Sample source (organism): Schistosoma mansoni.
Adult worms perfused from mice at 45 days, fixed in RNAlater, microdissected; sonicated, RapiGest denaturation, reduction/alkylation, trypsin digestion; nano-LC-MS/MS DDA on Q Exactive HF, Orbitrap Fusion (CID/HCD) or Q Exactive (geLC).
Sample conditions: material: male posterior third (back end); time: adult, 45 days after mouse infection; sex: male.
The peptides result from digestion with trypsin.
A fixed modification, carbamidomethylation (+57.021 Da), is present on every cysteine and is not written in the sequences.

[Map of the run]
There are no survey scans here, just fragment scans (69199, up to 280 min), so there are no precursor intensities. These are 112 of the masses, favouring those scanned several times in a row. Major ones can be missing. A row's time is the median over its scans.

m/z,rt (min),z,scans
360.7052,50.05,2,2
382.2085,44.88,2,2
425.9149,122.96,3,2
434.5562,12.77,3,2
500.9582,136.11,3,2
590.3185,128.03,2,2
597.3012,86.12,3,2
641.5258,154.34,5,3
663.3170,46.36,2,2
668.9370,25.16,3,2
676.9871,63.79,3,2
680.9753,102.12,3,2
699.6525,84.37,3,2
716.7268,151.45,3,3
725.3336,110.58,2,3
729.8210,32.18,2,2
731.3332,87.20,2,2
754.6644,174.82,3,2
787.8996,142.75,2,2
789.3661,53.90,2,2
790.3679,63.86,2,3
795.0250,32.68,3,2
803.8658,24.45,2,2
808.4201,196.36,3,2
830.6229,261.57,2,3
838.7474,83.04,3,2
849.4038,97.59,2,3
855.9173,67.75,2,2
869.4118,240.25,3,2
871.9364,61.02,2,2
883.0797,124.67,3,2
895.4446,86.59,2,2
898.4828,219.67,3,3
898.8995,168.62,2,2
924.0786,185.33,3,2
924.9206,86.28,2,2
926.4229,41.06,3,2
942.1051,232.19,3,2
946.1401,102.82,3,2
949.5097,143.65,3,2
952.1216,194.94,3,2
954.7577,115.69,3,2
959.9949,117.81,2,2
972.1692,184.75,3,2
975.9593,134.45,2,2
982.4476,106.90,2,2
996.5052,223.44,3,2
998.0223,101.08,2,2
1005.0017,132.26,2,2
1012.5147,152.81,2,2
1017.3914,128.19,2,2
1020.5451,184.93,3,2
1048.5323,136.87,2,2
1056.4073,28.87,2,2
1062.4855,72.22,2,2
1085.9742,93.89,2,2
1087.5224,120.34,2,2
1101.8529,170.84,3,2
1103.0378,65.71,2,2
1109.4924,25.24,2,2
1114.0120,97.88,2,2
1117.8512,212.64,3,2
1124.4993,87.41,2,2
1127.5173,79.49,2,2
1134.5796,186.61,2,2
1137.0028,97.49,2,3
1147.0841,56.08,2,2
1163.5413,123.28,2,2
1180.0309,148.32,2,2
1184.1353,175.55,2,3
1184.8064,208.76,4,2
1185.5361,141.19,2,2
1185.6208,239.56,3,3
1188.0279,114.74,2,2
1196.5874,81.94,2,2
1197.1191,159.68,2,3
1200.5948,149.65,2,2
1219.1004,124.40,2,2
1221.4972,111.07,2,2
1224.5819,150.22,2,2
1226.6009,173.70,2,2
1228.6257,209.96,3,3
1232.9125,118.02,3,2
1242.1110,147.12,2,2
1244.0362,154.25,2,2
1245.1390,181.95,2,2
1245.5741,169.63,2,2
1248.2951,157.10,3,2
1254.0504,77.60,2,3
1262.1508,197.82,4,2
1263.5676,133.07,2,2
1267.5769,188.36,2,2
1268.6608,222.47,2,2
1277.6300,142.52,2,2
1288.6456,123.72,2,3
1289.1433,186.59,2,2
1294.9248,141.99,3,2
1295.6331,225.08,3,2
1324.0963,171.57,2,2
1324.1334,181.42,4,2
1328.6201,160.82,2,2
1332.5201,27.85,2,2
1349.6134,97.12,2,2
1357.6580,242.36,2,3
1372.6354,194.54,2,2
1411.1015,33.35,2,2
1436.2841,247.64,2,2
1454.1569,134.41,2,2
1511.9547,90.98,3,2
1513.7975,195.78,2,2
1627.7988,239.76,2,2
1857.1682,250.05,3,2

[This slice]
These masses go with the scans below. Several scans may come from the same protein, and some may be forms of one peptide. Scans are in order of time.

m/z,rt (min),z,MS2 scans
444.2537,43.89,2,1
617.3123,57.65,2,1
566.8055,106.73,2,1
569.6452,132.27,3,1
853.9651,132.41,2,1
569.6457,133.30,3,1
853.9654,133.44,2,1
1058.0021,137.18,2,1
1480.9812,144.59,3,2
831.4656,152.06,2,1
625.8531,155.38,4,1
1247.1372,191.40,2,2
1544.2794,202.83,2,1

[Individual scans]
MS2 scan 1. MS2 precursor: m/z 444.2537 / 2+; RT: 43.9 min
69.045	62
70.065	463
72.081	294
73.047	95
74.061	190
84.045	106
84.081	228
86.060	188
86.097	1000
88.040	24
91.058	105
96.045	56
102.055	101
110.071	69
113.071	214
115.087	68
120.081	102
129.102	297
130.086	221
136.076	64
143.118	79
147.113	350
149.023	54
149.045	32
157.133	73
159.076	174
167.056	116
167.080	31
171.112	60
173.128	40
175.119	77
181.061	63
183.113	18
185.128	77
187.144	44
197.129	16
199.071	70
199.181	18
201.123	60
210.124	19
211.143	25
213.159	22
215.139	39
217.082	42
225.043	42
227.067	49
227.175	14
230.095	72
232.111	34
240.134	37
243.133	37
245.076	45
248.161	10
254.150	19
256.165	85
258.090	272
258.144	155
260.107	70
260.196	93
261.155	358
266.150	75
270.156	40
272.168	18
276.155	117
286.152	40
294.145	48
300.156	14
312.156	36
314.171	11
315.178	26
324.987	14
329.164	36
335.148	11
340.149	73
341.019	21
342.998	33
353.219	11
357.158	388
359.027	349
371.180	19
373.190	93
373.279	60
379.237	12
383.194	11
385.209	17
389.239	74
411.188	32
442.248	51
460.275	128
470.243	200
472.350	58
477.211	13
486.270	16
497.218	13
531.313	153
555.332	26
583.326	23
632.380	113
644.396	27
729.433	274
Best hit: GTPCVLLK
Probability correct: 99%
Runners-up: nothing close
Annotated peaks: {"147.11": "y1", "260.20": "y2", "373.28": "y3", "472.35": "y4", "632.38": "y5", "729.43": "y6", "159.08": "b2", "129.10": "y1-H2O", "130.09": "y1-NH3", "497.22": "b5-H2O", "357.16": "int PCV", "373.19": "int CVL", "470.24": "int PCVL", "583.33": "int PCVLL", "70.07": "P immonium", "72.08": "V immonium", "74.06": "T immonium", "84.08": "K-NH3 immonium", "86.10": "L/I immonium"}
Apparently also in the isolation window: EDLAALEK, 2+, precursor 444.74. Ions: b2 245.08, y2 276.16, y3 389.24, y4 460.28, y5 531.31, y6 644.40

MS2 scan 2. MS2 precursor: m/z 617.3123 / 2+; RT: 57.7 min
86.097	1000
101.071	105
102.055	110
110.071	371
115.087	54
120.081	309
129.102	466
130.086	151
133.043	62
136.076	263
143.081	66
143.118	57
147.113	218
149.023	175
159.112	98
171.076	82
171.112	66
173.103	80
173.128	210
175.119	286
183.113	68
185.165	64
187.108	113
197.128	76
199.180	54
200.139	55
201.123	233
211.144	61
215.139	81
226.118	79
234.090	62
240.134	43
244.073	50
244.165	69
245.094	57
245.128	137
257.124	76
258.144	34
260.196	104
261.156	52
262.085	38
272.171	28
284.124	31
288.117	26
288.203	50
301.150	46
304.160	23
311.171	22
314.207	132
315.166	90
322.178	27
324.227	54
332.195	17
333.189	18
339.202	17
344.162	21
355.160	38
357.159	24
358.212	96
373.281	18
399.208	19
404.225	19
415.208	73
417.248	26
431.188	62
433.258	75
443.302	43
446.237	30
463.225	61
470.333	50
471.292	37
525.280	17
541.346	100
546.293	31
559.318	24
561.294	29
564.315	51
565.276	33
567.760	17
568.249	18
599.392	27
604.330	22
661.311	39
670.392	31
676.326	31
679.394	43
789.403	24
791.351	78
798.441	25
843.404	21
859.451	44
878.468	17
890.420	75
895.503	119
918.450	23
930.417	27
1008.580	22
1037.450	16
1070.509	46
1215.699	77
Best hit: CTISNVLNANK
Probability correct: 90%
Runners-up: nothing close
Annotated peaks: {"147.11": "y1", "261.16": "y2", "332.20": "y3", "446.24": "y4", "559.32": "y5", "859.45": "y8", "262.09": "b2", "129.10": "y1-H2O", "130.09": "y1-NH3", "315.17": "y3-NH3", "244.07": "b2-H2O", "357.16": "b3-H2O", "1070.51": "b10-NH3", "133.04": "a1", "234.09": "a2", "301.15": "int SNV", "86.10": "L/I immonium"}

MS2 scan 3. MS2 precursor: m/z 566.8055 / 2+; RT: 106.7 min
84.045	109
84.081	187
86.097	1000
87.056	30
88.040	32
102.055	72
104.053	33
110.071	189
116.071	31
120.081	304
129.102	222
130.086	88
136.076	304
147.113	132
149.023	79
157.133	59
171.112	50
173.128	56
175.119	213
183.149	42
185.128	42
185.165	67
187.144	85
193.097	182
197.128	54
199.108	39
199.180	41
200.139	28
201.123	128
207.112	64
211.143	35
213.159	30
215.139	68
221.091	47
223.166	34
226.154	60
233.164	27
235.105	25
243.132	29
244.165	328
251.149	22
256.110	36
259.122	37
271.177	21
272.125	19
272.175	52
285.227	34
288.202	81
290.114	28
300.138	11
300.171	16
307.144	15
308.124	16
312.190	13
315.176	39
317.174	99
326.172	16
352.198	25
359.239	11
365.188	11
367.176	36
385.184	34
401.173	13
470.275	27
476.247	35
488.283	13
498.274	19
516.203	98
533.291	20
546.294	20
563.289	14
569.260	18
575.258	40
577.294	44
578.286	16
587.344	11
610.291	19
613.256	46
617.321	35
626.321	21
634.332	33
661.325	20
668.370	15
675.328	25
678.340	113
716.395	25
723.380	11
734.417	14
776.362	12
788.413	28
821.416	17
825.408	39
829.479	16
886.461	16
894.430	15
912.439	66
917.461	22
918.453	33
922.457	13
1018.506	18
Best hit: IPTWIYDPK
Probability correct: 95%
Runners-up: nothing close
Annotated peaks: {"147.11": "y1", "244.17": "y2", "821.42": "y6", "922.46": "y7", "211.14": "b2", "312.19": "b3", "498.27": "b4", "129.10": "y1-H2O", "130.09": "y1-NH3", "226.15": "y2-H2O", "617.32": "y5-H2O", "183.15": "a2", "470.28": "a4", "367.18": "int PTW-H2O", "385.18": "int PTW", "776.36": "int PTWIYD", "84.08": "K-NH3 immonium", "86.10": "L/I immonium", "88.04": "D immonium", "136.08": "Y immonium"}

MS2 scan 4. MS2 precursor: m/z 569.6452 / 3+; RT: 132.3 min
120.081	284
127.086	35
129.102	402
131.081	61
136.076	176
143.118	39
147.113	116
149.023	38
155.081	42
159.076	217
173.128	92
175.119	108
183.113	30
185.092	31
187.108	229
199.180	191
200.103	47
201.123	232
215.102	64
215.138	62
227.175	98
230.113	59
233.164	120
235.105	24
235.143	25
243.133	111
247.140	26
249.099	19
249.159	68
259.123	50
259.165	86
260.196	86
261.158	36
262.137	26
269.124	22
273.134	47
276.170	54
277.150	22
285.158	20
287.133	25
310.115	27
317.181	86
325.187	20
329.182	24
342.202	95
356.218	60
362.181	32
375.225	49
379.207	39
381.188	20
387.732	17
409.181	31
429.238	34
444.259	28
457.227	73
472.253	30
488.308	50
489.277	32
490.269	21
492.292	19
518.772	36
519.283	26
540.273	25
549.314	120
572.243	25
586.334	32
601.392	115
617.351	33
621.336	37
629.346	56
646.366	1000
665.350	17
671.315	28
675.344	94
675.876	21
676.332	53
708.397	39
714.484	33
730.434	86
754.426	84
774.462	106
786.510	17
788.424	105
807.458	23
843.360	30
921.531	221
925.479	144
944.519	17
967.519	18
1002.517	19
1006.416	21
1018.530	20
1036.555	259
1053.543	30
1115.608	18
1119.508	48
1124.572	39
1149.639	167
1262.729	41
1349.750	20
Best hit: TGAQSLLDFKPGLGFR
Probability correct: 99%
Runners-up: nothing close
Annotated peaks: {"175.12": "y1", "379.21": "y3", "492.29": "y4", "549.31": "y5", "646.37": "y6", "774.46": "y7", "387.73": "y7^2", "921.53": "y8", "1036.56": "y9", "1149.64": "y10", "1262.73": "y11", "1349.75": "y12", "159.08": "b2", "230.11": "b3", "362.18": "y3-NH3", "629.35": "y6-NH3", "540.27": "b6-H2O", "131.08": "a2", "269.12": "int AQS-H2O", "287.13": "int AQS", "325.19": "int PGLG", "329.18": "int QSL", "342.20": "int LLD", "472.25": "int PGLGF", "120.08": "F immonium"}

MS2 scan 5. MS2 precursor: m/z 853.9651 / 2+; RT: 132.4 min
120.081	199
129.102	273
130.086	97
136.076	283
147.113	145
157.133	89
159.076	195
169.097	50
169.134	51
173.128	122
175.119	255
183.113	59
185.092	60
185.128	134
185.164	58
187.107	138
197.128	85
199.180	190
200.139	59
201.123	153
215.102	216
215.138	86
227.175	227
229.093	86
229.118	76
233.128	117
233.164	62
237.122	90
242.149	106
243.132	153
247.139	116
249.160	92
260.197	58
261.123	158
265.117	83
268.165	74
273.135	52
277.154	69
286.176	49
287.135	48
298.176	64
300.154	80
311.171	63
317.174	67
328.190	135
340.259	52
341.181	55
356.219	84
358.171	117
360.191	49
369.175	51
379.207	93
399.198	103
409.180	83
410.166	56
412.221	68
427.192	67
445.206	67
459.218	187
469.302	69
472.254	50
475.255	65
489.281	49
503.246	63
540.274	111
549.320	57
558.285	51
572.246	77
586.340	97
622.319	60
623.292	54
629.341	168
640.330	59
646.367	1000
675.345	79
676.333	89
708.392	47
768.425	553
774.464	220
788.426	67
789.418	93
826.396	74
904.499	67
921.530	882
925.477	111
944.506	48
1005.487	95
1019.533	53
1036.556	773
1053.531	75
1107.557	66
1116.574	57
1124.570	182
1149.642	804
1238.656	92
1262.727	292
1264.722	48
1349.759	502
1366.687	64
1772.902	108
Same neutral mass as scan 4, at another charge and at about the same time. The peaks in common include that scan's y5, y6, y7, y8, y9, y10, y11 and y12.
Best hit: TGAQSLLDFKPGLGFR
Probability correct: 99%
Runners-up: nothing close
Annotated peaks: {"175.12": "y1", "379.21": "y3", "549.32": "y5", "646.37": "y6", "774.46": "y7", "921.53": "y8", "1036.56": "y9", "1149.64": "y10", "1262.73": "y11", "1349.76": "y12", "159.08": "b2", "358.17": "b4", "445.21": "b5", "558.29": "b6", "629.34": "y6-NH3", "904.50": "y8-NH3", "1019.53": "y9-NH3", "427.19": "b5-H2O", "540.27": "b6-H2O", "173.13": "int SL-CO", "183.11": "int SL-H2O", "199.18": "int LL-CO", "201.12": "int SL", "227.18": "int LL", "229.12": "int LD", "268.17": "int PGL", "287.14": "int AQS", "472.25": "int PGLGF", "120.08": "F immonium"}

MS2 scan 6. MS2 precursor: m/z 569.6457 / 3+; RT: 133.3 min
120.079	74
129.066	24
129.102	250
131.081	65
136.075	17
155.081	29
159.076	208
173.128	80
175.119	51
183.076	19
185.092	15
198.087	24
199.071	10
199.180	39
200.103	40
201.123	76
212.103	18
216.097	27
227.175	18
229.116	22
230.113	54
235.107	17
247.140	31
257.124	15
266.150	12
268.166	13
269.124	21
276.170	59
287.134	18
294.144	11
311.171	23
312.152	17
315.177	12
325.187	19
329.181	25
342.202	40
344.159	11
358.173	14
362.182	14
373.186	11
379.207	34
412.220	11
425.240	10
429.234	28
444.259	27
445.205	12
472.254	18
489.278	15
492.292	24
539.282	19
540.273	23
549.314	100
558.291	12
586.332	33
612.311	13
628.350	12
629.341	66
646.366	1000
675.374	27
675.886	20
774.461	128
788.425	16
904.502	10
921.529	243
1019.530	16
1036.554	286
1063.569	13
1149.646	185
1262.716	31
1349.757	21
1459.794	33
The same neutral mass as scan 5, at another charge. The peaks in common include scan 5's y5, y6, y7, y8, y9, y10, y11 and y12.
Best hit: TGAQSLLDFKPGLGFR
Probability correct: 99%
Runners-up: nothing close
Annotated peaks: {"175.12": "y1", "379.21": "y3", "492.29": "y4", "549.31": "y5", "646.37": "y6", "774.46": "y7", "921.53": "y8", "1036.55": "y9", "1149.65": "y10", "1262.72": "y11", "1349.76": "y12", "675.37": "y12^2", "159.08": "b2", "230.11": "b3", "358.17": "b4", "445.21": "b5", "558.29": "b6", "362.18": "y3-NH3", "629.34": "y6-NH3", "315.18": "y6-NH3^2", "904.50": "y8-NH3", "1019.53": "y9-NH3", "1459.79": "y13-H2O", "212.10": "b3-H2O", "540.27": "b6-H2O", "131.08": "a2", "129.07": "int GA", "155.08": "int PG", "173.13": "int SL-CO", "198.09": "int QS-H2O", "199.18": "int LL-CO", "200.10": "int AQ", "201.12": "int SL", "216.10": "int QS", "227.18": "int LL", "229.12": "int LD", "257.12": "int GAQ", "268.17": "int PGL", "269.12": "int AQS-H2O", "276.17": "int FK", "287.13": "int AQS", "311.17": "int QSL-H2O", "325.19": "int PGLG", "329.18": "int QSL", "342.20": "int LLD", "344.16": "int GAQS", "429.23": "int SLLD", "472.25": "int PGLGF", "120.08": "F immonium"}

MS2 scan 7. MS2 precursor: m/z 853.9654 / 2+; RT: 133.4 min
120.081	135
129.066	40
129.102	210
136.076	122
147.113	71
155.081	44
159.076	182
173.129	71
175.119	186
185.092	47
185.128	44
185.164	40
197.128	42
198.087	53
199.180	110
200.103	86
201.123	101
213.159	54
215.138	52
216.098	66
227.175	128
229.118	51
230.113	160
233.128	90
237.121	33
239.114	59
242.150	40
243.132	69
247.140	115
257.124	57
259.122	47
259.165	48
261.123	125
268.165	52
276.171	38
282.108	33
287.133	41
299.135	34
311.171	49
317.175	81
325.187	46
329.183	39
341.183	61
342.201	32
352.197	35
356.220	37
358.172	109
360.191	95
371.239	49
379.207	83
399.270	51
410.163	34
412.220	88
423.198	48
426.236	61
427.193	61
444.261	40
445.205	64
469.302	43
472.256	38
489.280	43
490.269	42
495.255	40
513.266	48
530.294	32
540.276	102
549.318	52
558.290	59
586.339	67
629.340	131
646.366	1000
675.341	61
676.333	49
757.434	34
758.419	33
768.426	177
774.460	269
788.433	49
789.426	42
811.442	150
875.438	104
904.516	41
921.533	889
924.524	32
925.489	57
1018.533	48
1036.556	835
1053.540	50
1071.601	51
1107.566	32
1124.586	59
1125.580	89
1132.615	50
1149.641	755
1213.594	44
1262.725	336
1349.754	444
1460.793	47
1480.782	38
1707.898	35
The same precursor as scan 5. The peaks in common include that scan's y5, y6, y7, y8, y9, y10, y11 and y12.
Best hit: TGAQSLLDFKPGLGFR
Probability correct: 99%
Runners-up: nothing close
Annotated peaks: {"175.12": "y1", "379.21": "y3", "549.32": "y5", "646.37": "y6", "774.46": "y7", "921.53": "y8", "1036.56": "y9", "1149.64": "y10", "1262.73": "y11", "1349.75": "y12", "159.08": "b2", "230.11": "b3", "358.17": "b4", "445.21": "b5", "558.29": "b6", "629.34": "y6-NH3", "757.43": "y7-NH3", "1132.62": "y10-NH3", "1460.79": "y13-NH3", "427.19": "b5-H2O", "540.28": "b6-H2O", "530.29": "a6", "129.07": "int GA", "155.08": "int PG", "173.13": "int SL-CO", "198.09": "int QS-H2O", "199.18": "int LL-CO", "200.10": "int AQ", "201.12": "int SL", "216.10": "int QS", "227.18": "int LL", "229.12": "int LD", "257.12": "int GAQ", "268.17": "int PGL", "276.17": "int FK", "287.13": "int AQS", "311.17": "int QSL-H2O", "325.19": "int PGLG", "329.18": "int QSL", "342.20": "int LLD", "472.26": "int PGLGF", "120.08": "F immonium"}

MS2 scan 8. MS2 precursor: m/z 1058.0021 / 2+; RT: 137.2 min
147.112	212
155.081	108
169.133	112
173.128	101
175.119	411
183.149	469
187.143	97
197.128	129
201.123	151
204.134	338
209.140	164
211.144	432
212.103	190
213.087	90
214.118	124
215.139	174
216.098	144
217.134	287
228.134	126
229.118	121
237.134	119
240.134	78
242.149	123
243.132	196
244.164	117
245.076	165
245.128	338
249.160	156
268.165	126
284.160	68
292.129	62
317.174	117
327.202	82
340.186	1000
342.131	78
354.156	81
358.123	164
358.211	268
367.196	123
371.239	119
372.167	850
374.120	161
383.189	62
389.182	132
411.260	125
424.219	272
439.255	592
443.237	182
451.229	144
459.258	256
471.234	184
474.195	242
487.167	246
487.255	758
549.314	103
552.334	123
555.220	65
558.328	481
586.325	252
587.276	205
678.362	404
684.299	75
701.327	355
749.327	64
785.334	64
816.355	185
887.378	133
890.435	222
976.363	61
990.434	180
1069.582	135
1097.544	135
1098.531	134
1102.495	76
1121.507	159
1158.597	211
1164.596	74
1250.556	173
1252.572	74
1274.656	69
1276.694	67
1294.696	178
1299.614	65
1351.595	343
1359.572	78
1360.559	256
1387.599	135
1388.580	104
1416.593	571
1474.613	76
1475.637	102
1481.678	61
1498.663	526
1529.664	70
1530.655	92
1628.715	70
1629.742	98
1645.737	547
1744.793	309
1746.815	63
Best hit: FPLEVLGPCNTAN(deam)NYGYGK
Probability correct: 98%
Runners-up: nothing close
Annotated peaks: {"147.11": "y1", "204.13": "y2", "367.20": "y3", "424.22": "y4", "587.28": "y5", "701.33": "y6", "816.36": "y7", "887.38": "y8", "1102.50": "y10", "1359.57": "y12", "1416.59": "y13", "1529.66": "y14", "1628.72": "y15", "245.13": "b2", "358.21": "b3", "487.26": "b4", "586.33": "b5", "684.30": "y6-NH3", "217.13": "a2", "459.26": "a4", "558.33": "a5", "268.17": "int LGP", "340.19": "int PLE", "439.26": "int PLEV", "552.33": "int PLEVL", "1530.66": "y14 M+1"}

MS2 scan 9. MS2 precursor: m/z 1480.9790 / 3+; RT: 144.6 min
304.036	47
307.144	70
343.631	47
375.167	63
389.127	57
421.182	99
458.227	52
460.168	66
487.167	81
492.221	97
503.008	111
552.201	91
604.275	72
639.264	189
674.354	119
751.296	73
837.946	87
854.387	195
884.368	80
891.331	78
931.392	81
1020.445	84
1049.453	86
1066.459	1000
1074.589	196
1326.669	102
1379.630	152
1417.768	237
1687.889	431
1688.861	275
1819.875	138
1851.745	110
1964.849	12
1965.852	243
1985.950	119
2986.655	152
Best hit: YSADDAQTYLPYTQNM(ox)DAYLDTYNQVNAKPDSQFANCK as its M+1 isotope
Probability correct: 20%
Runners-up: YSADDAQTYLPYTQN(deam)M(ox)DAYLDTYNQVNAKPDSQFANCK - 10%; YSADDAQTYLPYTQNM(ox)DAYLDTYN(deam)QVNAKPDSQFANCK - 10%; YSADDAQTYLP(ox)YTQNMDAYLDTYNQVNAKPDSQFANCK as its M+1 isotope - 5%
Annotated peaks, taking the likeliest candidate: {"307.14": "y2", "421.18": "y3", "492.22": "y4", "854.39": "y7", "1066.46": "y9", "1379.63": "y12", "552.20": "b5", "751.30": "b7", "1049.45": "y9-NH3", "1965.85": "b34-H2O^2", "389.13": "int SADD", "604.28": "int PYTQN"}

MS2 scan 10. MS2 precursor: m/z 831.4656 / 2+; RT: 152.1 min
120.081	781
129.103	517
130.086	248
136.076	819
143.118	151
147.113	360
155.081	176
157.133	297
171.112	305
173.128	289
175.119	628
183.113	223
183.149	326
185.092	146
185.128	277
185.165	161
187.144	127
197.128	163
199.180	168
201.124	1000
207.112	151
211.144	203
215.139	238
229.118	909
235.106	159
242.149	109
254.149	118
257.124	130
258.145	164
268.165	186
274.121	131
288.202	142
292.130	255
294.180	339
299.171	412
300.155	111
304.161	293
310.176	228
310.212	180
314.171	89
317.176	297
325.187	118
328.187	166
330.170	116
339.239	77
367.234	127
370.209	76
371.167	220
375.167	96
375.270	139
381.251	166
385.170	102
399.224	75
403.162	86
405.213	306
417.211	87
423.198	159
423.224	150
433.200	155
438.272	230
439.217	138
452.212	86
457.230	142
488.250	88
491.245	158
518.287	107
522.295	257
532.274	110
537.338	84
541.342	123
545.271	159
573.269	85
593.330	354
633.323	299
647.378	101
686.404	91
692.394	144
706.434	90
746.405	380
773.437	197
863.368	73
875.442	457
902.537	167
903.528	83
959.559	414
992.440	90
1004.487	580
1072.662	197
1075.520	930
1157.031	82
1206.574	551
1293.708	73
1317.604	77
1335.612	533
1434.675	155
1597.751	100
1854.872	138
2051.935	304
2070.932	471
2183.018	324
Best hit: LGQAGYLGPIVAVEFK
Probability correct: 99%
Runners-up: nothing close
Annotated peaks: {"147.11": "y1", "294.18": "y2", "423.22": "y3", "522.30": "y4", "593.33": "y5", "692.39": "y6", "902.54": "y8", "959.56": "y9", "746.41": "y14^2", "171.11": "b2", "299.17": "b3", "370.21": "b4", "129.10": "y1-H2O", "130.09": "y1-NH3", "405.21": "y3-H2O", "573.27": "b6-NH3", "143.12": "a2", "257.12": "int GQA", "268.17": "int LGP", "292.13": "int AGY", "300.16": "int AVE", "310.21": "int PIV", "367.23": "int GPIV", "381.25": "int LGPI", "399.22": "int VAVE", "120.08": "F immonium", "136.08": "Y immonium"}

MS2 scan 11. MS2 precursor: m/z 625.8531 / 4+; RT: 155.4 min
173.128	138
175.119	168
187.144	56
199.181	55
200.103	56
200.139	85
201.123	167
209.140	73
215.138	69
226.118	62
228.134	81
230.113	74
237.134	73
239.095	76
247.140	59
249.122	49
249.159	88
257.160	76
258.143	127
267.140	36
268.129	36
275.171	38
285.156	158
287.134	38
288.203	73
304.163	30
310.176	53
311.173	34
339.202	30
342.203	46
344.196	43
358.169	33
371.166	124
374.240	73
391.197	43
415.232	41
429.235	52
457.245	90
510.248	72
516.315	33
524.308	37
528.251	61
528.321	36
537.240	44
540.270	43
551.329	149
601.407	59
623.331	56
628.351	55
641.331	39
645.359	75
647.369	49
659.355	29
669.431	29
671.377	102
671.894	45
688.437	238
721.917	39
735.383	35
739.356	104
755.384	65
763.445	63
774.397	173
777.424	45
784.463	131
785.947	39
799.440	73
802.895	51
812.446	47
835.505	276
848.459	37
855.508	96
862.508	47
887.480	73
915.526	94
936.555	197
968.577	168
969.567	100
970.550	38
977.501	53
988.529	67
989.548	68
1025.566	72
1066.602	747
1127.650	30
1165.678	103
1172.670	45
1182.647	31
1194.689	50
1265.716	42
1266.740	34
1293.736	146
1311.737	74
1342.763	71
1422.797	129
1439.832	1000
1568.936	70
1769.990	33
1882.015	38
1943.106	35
Against scan 7, the neutral mass is about 793.47 Da heavier. Recurring here: that scan's b3 and b4. Shifted by that mass: scan 7's y1 to 968.58 (y8 here), y3 to 1172.67 (y10 here), y5 to 1342.76 (y12 here), y6 to 1439.83 (y13 here), y10 to 1943.11 (y17 here).
Best hit: TGAQSLLDFKPGLGFRPLLDVQK
Probability correct: 99%
Runners-up: nothing close
Annotated peaks: {"275.17": "y2", "374.24": "y3", "968.58": "y8", "1172.67": "y10", "1342.76": "y12", "671.89": "y12^2", "1439.83": "y13", "784.46": "y14^2", "915.53": "y16^2", "1943.11": "y17", "230.11": "b3", "358.17": "b4", "671.38": "b7", "257.16": "y2-H2O", "258.14": "y2-NH3", "1422.80": "y13-NH3", "1127.65": "y20-NH3^2", "540.27": "b6-H2O", "1882.02": "b18-NH3", "228.13": "int GLG", "287.13": "int AQS", "342.20": "int LLD", "391.20": "int DFK", "429.24": "int SLLD", "628.35": "int PGLGFR"}

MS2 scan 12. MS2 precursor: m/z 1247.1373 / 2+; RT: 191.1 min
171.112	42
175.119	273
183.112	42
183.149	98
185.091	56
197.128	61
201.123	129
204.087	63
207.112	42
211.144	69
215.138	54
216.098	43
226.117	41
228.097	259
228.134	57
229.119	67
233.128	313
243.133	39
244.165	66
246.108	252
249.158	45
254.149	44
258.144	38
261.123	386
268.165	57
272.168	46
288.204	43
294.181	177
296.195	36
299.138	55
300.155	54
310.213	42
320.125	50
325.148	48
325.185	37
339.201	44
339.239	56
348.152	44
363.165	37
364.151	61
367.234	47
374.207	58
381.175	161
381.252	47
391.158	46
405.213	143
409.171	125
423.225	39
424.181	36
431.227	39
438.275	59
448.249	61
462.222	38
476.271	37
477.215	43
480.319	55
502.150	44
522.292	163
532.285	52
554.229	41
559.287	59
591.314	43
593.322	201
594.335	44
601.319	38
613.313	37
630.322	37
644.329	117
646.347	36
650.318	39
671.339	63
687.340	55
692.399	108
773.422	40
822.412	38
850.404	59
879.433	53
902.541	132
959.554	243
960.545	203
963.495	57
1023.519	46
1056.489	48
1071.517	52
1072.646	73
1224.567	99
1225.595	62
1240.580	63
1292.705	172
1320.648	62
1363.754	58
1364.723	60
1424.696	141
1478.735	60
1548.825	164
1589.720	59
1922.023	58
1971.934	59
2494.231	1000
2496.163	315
Relative to scan 10, this peptide measures about 831.34 Da heavier. The peaks in common include scan 10's y2, y3, y4, y5, y6, y8 and y9.
Best hit: SSAYYPYLGQAGYLGPIVAVEFK
Probability correct: 99%
Runners-up: nothing close
Annotated peaks: {"294.18": "y2", "423.23": "y3", "522.29": "y4", "593.32": "y5", "692.40": "y6", "902.54": "y8", "959.55": "y9", "1072.65": "y10", "1292.71": "y12", "1363.75": "y13", "1548.83": "y15", "1922.02": "y18", "246.11": "b3", "409.17": "b4", "405.21": "y3-H2O", "228.10": "b3-H2O", "391.16": "b4-H2O", "554.23": "b5-H2O", "1240.58": "b12-H2O", "381.18": "a4", "268.17": "int LGP", "300.16": "int AVE", "310.21": "int PIV", "367.23": "int GPIV", "374.21": "int PYL", "381.25": "int LGPI", "431.23": "int PYLG", "480.32": "int PIVAV", "559.29": "int PYLGQ", "630.32": "int PYLGQA"}

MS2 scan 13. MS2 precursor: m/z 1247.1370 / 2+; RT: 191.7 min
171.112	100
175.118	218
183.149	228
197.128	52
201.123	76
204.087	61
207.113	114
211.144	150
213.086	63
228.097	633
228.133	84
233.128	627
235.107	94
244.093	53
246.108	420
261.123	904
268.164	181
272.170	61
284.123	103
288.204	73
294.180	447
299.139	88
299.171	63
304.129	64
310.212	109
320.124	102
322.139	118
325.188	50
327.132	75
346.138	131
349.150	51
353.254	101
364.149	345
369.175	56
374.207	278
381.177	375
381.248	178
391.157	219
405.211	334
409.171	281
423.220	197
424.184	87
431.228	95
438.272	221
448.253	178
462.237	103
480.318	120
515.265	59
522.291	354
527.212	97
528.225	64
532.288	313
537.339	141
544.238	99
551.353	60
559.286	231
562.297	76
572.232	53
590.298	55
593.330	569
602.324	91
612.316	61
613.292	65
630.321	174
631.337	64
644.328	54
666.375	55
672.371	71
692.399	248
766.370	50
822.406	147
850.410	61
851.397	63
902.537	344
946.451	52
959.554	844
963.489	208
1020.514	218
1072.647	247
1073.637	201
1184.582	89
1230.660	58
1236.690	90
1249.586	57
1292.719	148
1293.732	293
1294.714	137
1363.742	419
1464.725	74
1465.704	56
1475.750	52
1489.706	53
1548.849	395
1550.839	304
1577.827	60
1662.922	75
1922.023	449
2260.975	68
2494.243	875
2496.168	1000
Same precursor as scan 12. Recurring here: scan 12's y6, y8, y9, y10, y12, y13, y15 and y18.
Best hit: SSAYYPYLGQAGYLGPIVAVEFK
Probability correct: 99%
Runners-up: nothing close
Annotated peaks: {"294.18": "y2", "423.22": "y3", "522.29": "y4", "593.33": "y5", "692.40": "y6", "902.54": "y8", "959.55": "y9", "1072.65": "y10", "1292.72": "y12", "1363.74": "y13", "1548.85": "y15", "1922.02": "y18", "246.11": "b3", "409.17": "b4", "572.23": "b5", "405.21": "y3-H2O", "228.10": "b3-H2O", "391.16": "b4-H2O", "381.18": "a4", "544.24": "a5", "268.16": "int LGP", "299.17": "int LGQ", "304.13": "int SAY-H2O", "310.21": "int PIV", "322.14": "int SAY", "374.21": "int PYL", "381.25": "int LGPI", "424.18": "int YYP", "431.23": "int PYLG", "462.24": "int YLGQ", "480.32": "int PIVAV", "559.29": "int PYLGQ", "630.32": "int PYLGQA"}

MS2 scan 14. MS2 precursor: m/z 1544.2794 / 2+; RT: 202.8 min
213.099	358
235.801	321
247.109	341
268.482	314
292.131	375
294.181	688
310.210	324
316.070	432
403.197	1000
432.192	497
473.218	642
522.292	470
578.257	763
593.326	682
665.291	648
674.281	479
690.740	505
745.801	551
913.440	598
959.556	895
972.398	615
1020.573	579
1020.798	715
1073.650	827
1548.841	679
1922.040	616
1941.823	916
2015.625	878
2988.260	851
Compared with scan 12, the neutral mass is about 594.28 Da heavier. Shared peaks include that scan's y2, y4, y5, y9, y15 and y18.
Best hit: QYGVFSSAYYPYLGQAGYLGPIVAVEFK
Probability correct: 90%
Runners-up: nothing close
Annotated peaks: {"294.18": "y2", "522.29": "y4", "593.33": "y5", "959.56": "y9", "1548.84": "y15", "1922.04": "y18", "292.13": "b2", "578.26": "b5-NH3", "665.29": "b6-NH3", "310.21": "int PIV"}

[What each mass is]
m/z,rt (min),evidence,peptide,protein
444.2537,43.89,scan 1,GTPCVLLK,Sodium/potassium ATPase1 beta subunit (C4PY08)
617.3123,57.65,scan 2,CTISNVLNANK,Sodium/potassium ATPase1 beta subunit (C4PY08)
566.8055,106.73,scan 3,IPTWIYDPK,Sodium/potassium ATPase1 beta subunit (C4PY08)
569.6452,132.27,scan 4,TGAQSLLDFKPGLGFR,Sodium/potassium ATPase1 beta subunit (C4PY08)
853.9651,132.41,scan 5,TGAQSLLDFKPGLGFR,Sodium/potassium ATPase1 beta subunit (C4PY08)
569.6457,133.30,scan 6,TGAQSLLDFKPGLGFR,Sodium/potassium ATPase1 beta subunit (C4PY08)
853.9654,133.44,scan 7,TGAQSLLDFKPGLGFR,Sodium/potassium ATPase1 beta subunit (C4PY08)
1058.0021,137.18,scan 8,FPLEVLGPCNTAN(deam)NYGYGK,Sodium/potassium ATPase1 beta subunit (C4PY08)
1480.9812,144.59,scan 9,YSADDAQTYLPYTQNM(ox)DAYLDTYNQVNAKPDSQFANCK as its M+1 isotope (only a guess),"Sodium/potassium ATPase1 beta subunit (C4PY08), if the peptide is right"
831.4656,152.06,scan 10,LGQAGYLGPIVAVEFK,Sodium/potassium ATPase1 beta subunit (C4PY08)
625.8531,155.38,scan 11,TGAQSLLDFKPGLGFRPLLDVQK,Sodium/potassium ATPase1 beta subunit (C4PY08)
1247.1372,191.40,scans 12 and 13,SSAYYPYLGQAGYLGPIVAVEFK,Sodium/potassium ATPase1 beta subunit (C4PY08)
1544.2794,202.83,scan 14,QYGVFSSAYYPYLGQAGYLGPIVAVEFK,Sodium/potassium ATPase1 beta subunit (C4PY08)

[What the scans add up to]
- Scans 1, 2, 3, 4, 5, 6, 7, 8, 10, 11, 12, 13 and 14: 9 peptides of Sodium/potassium ATPase1 beta subunit (C4PY08). These scans cover residues 21-29, 79-101, 158-184, 234-261 and 273-283 of its 293 residues. Scan 9 may belong here too.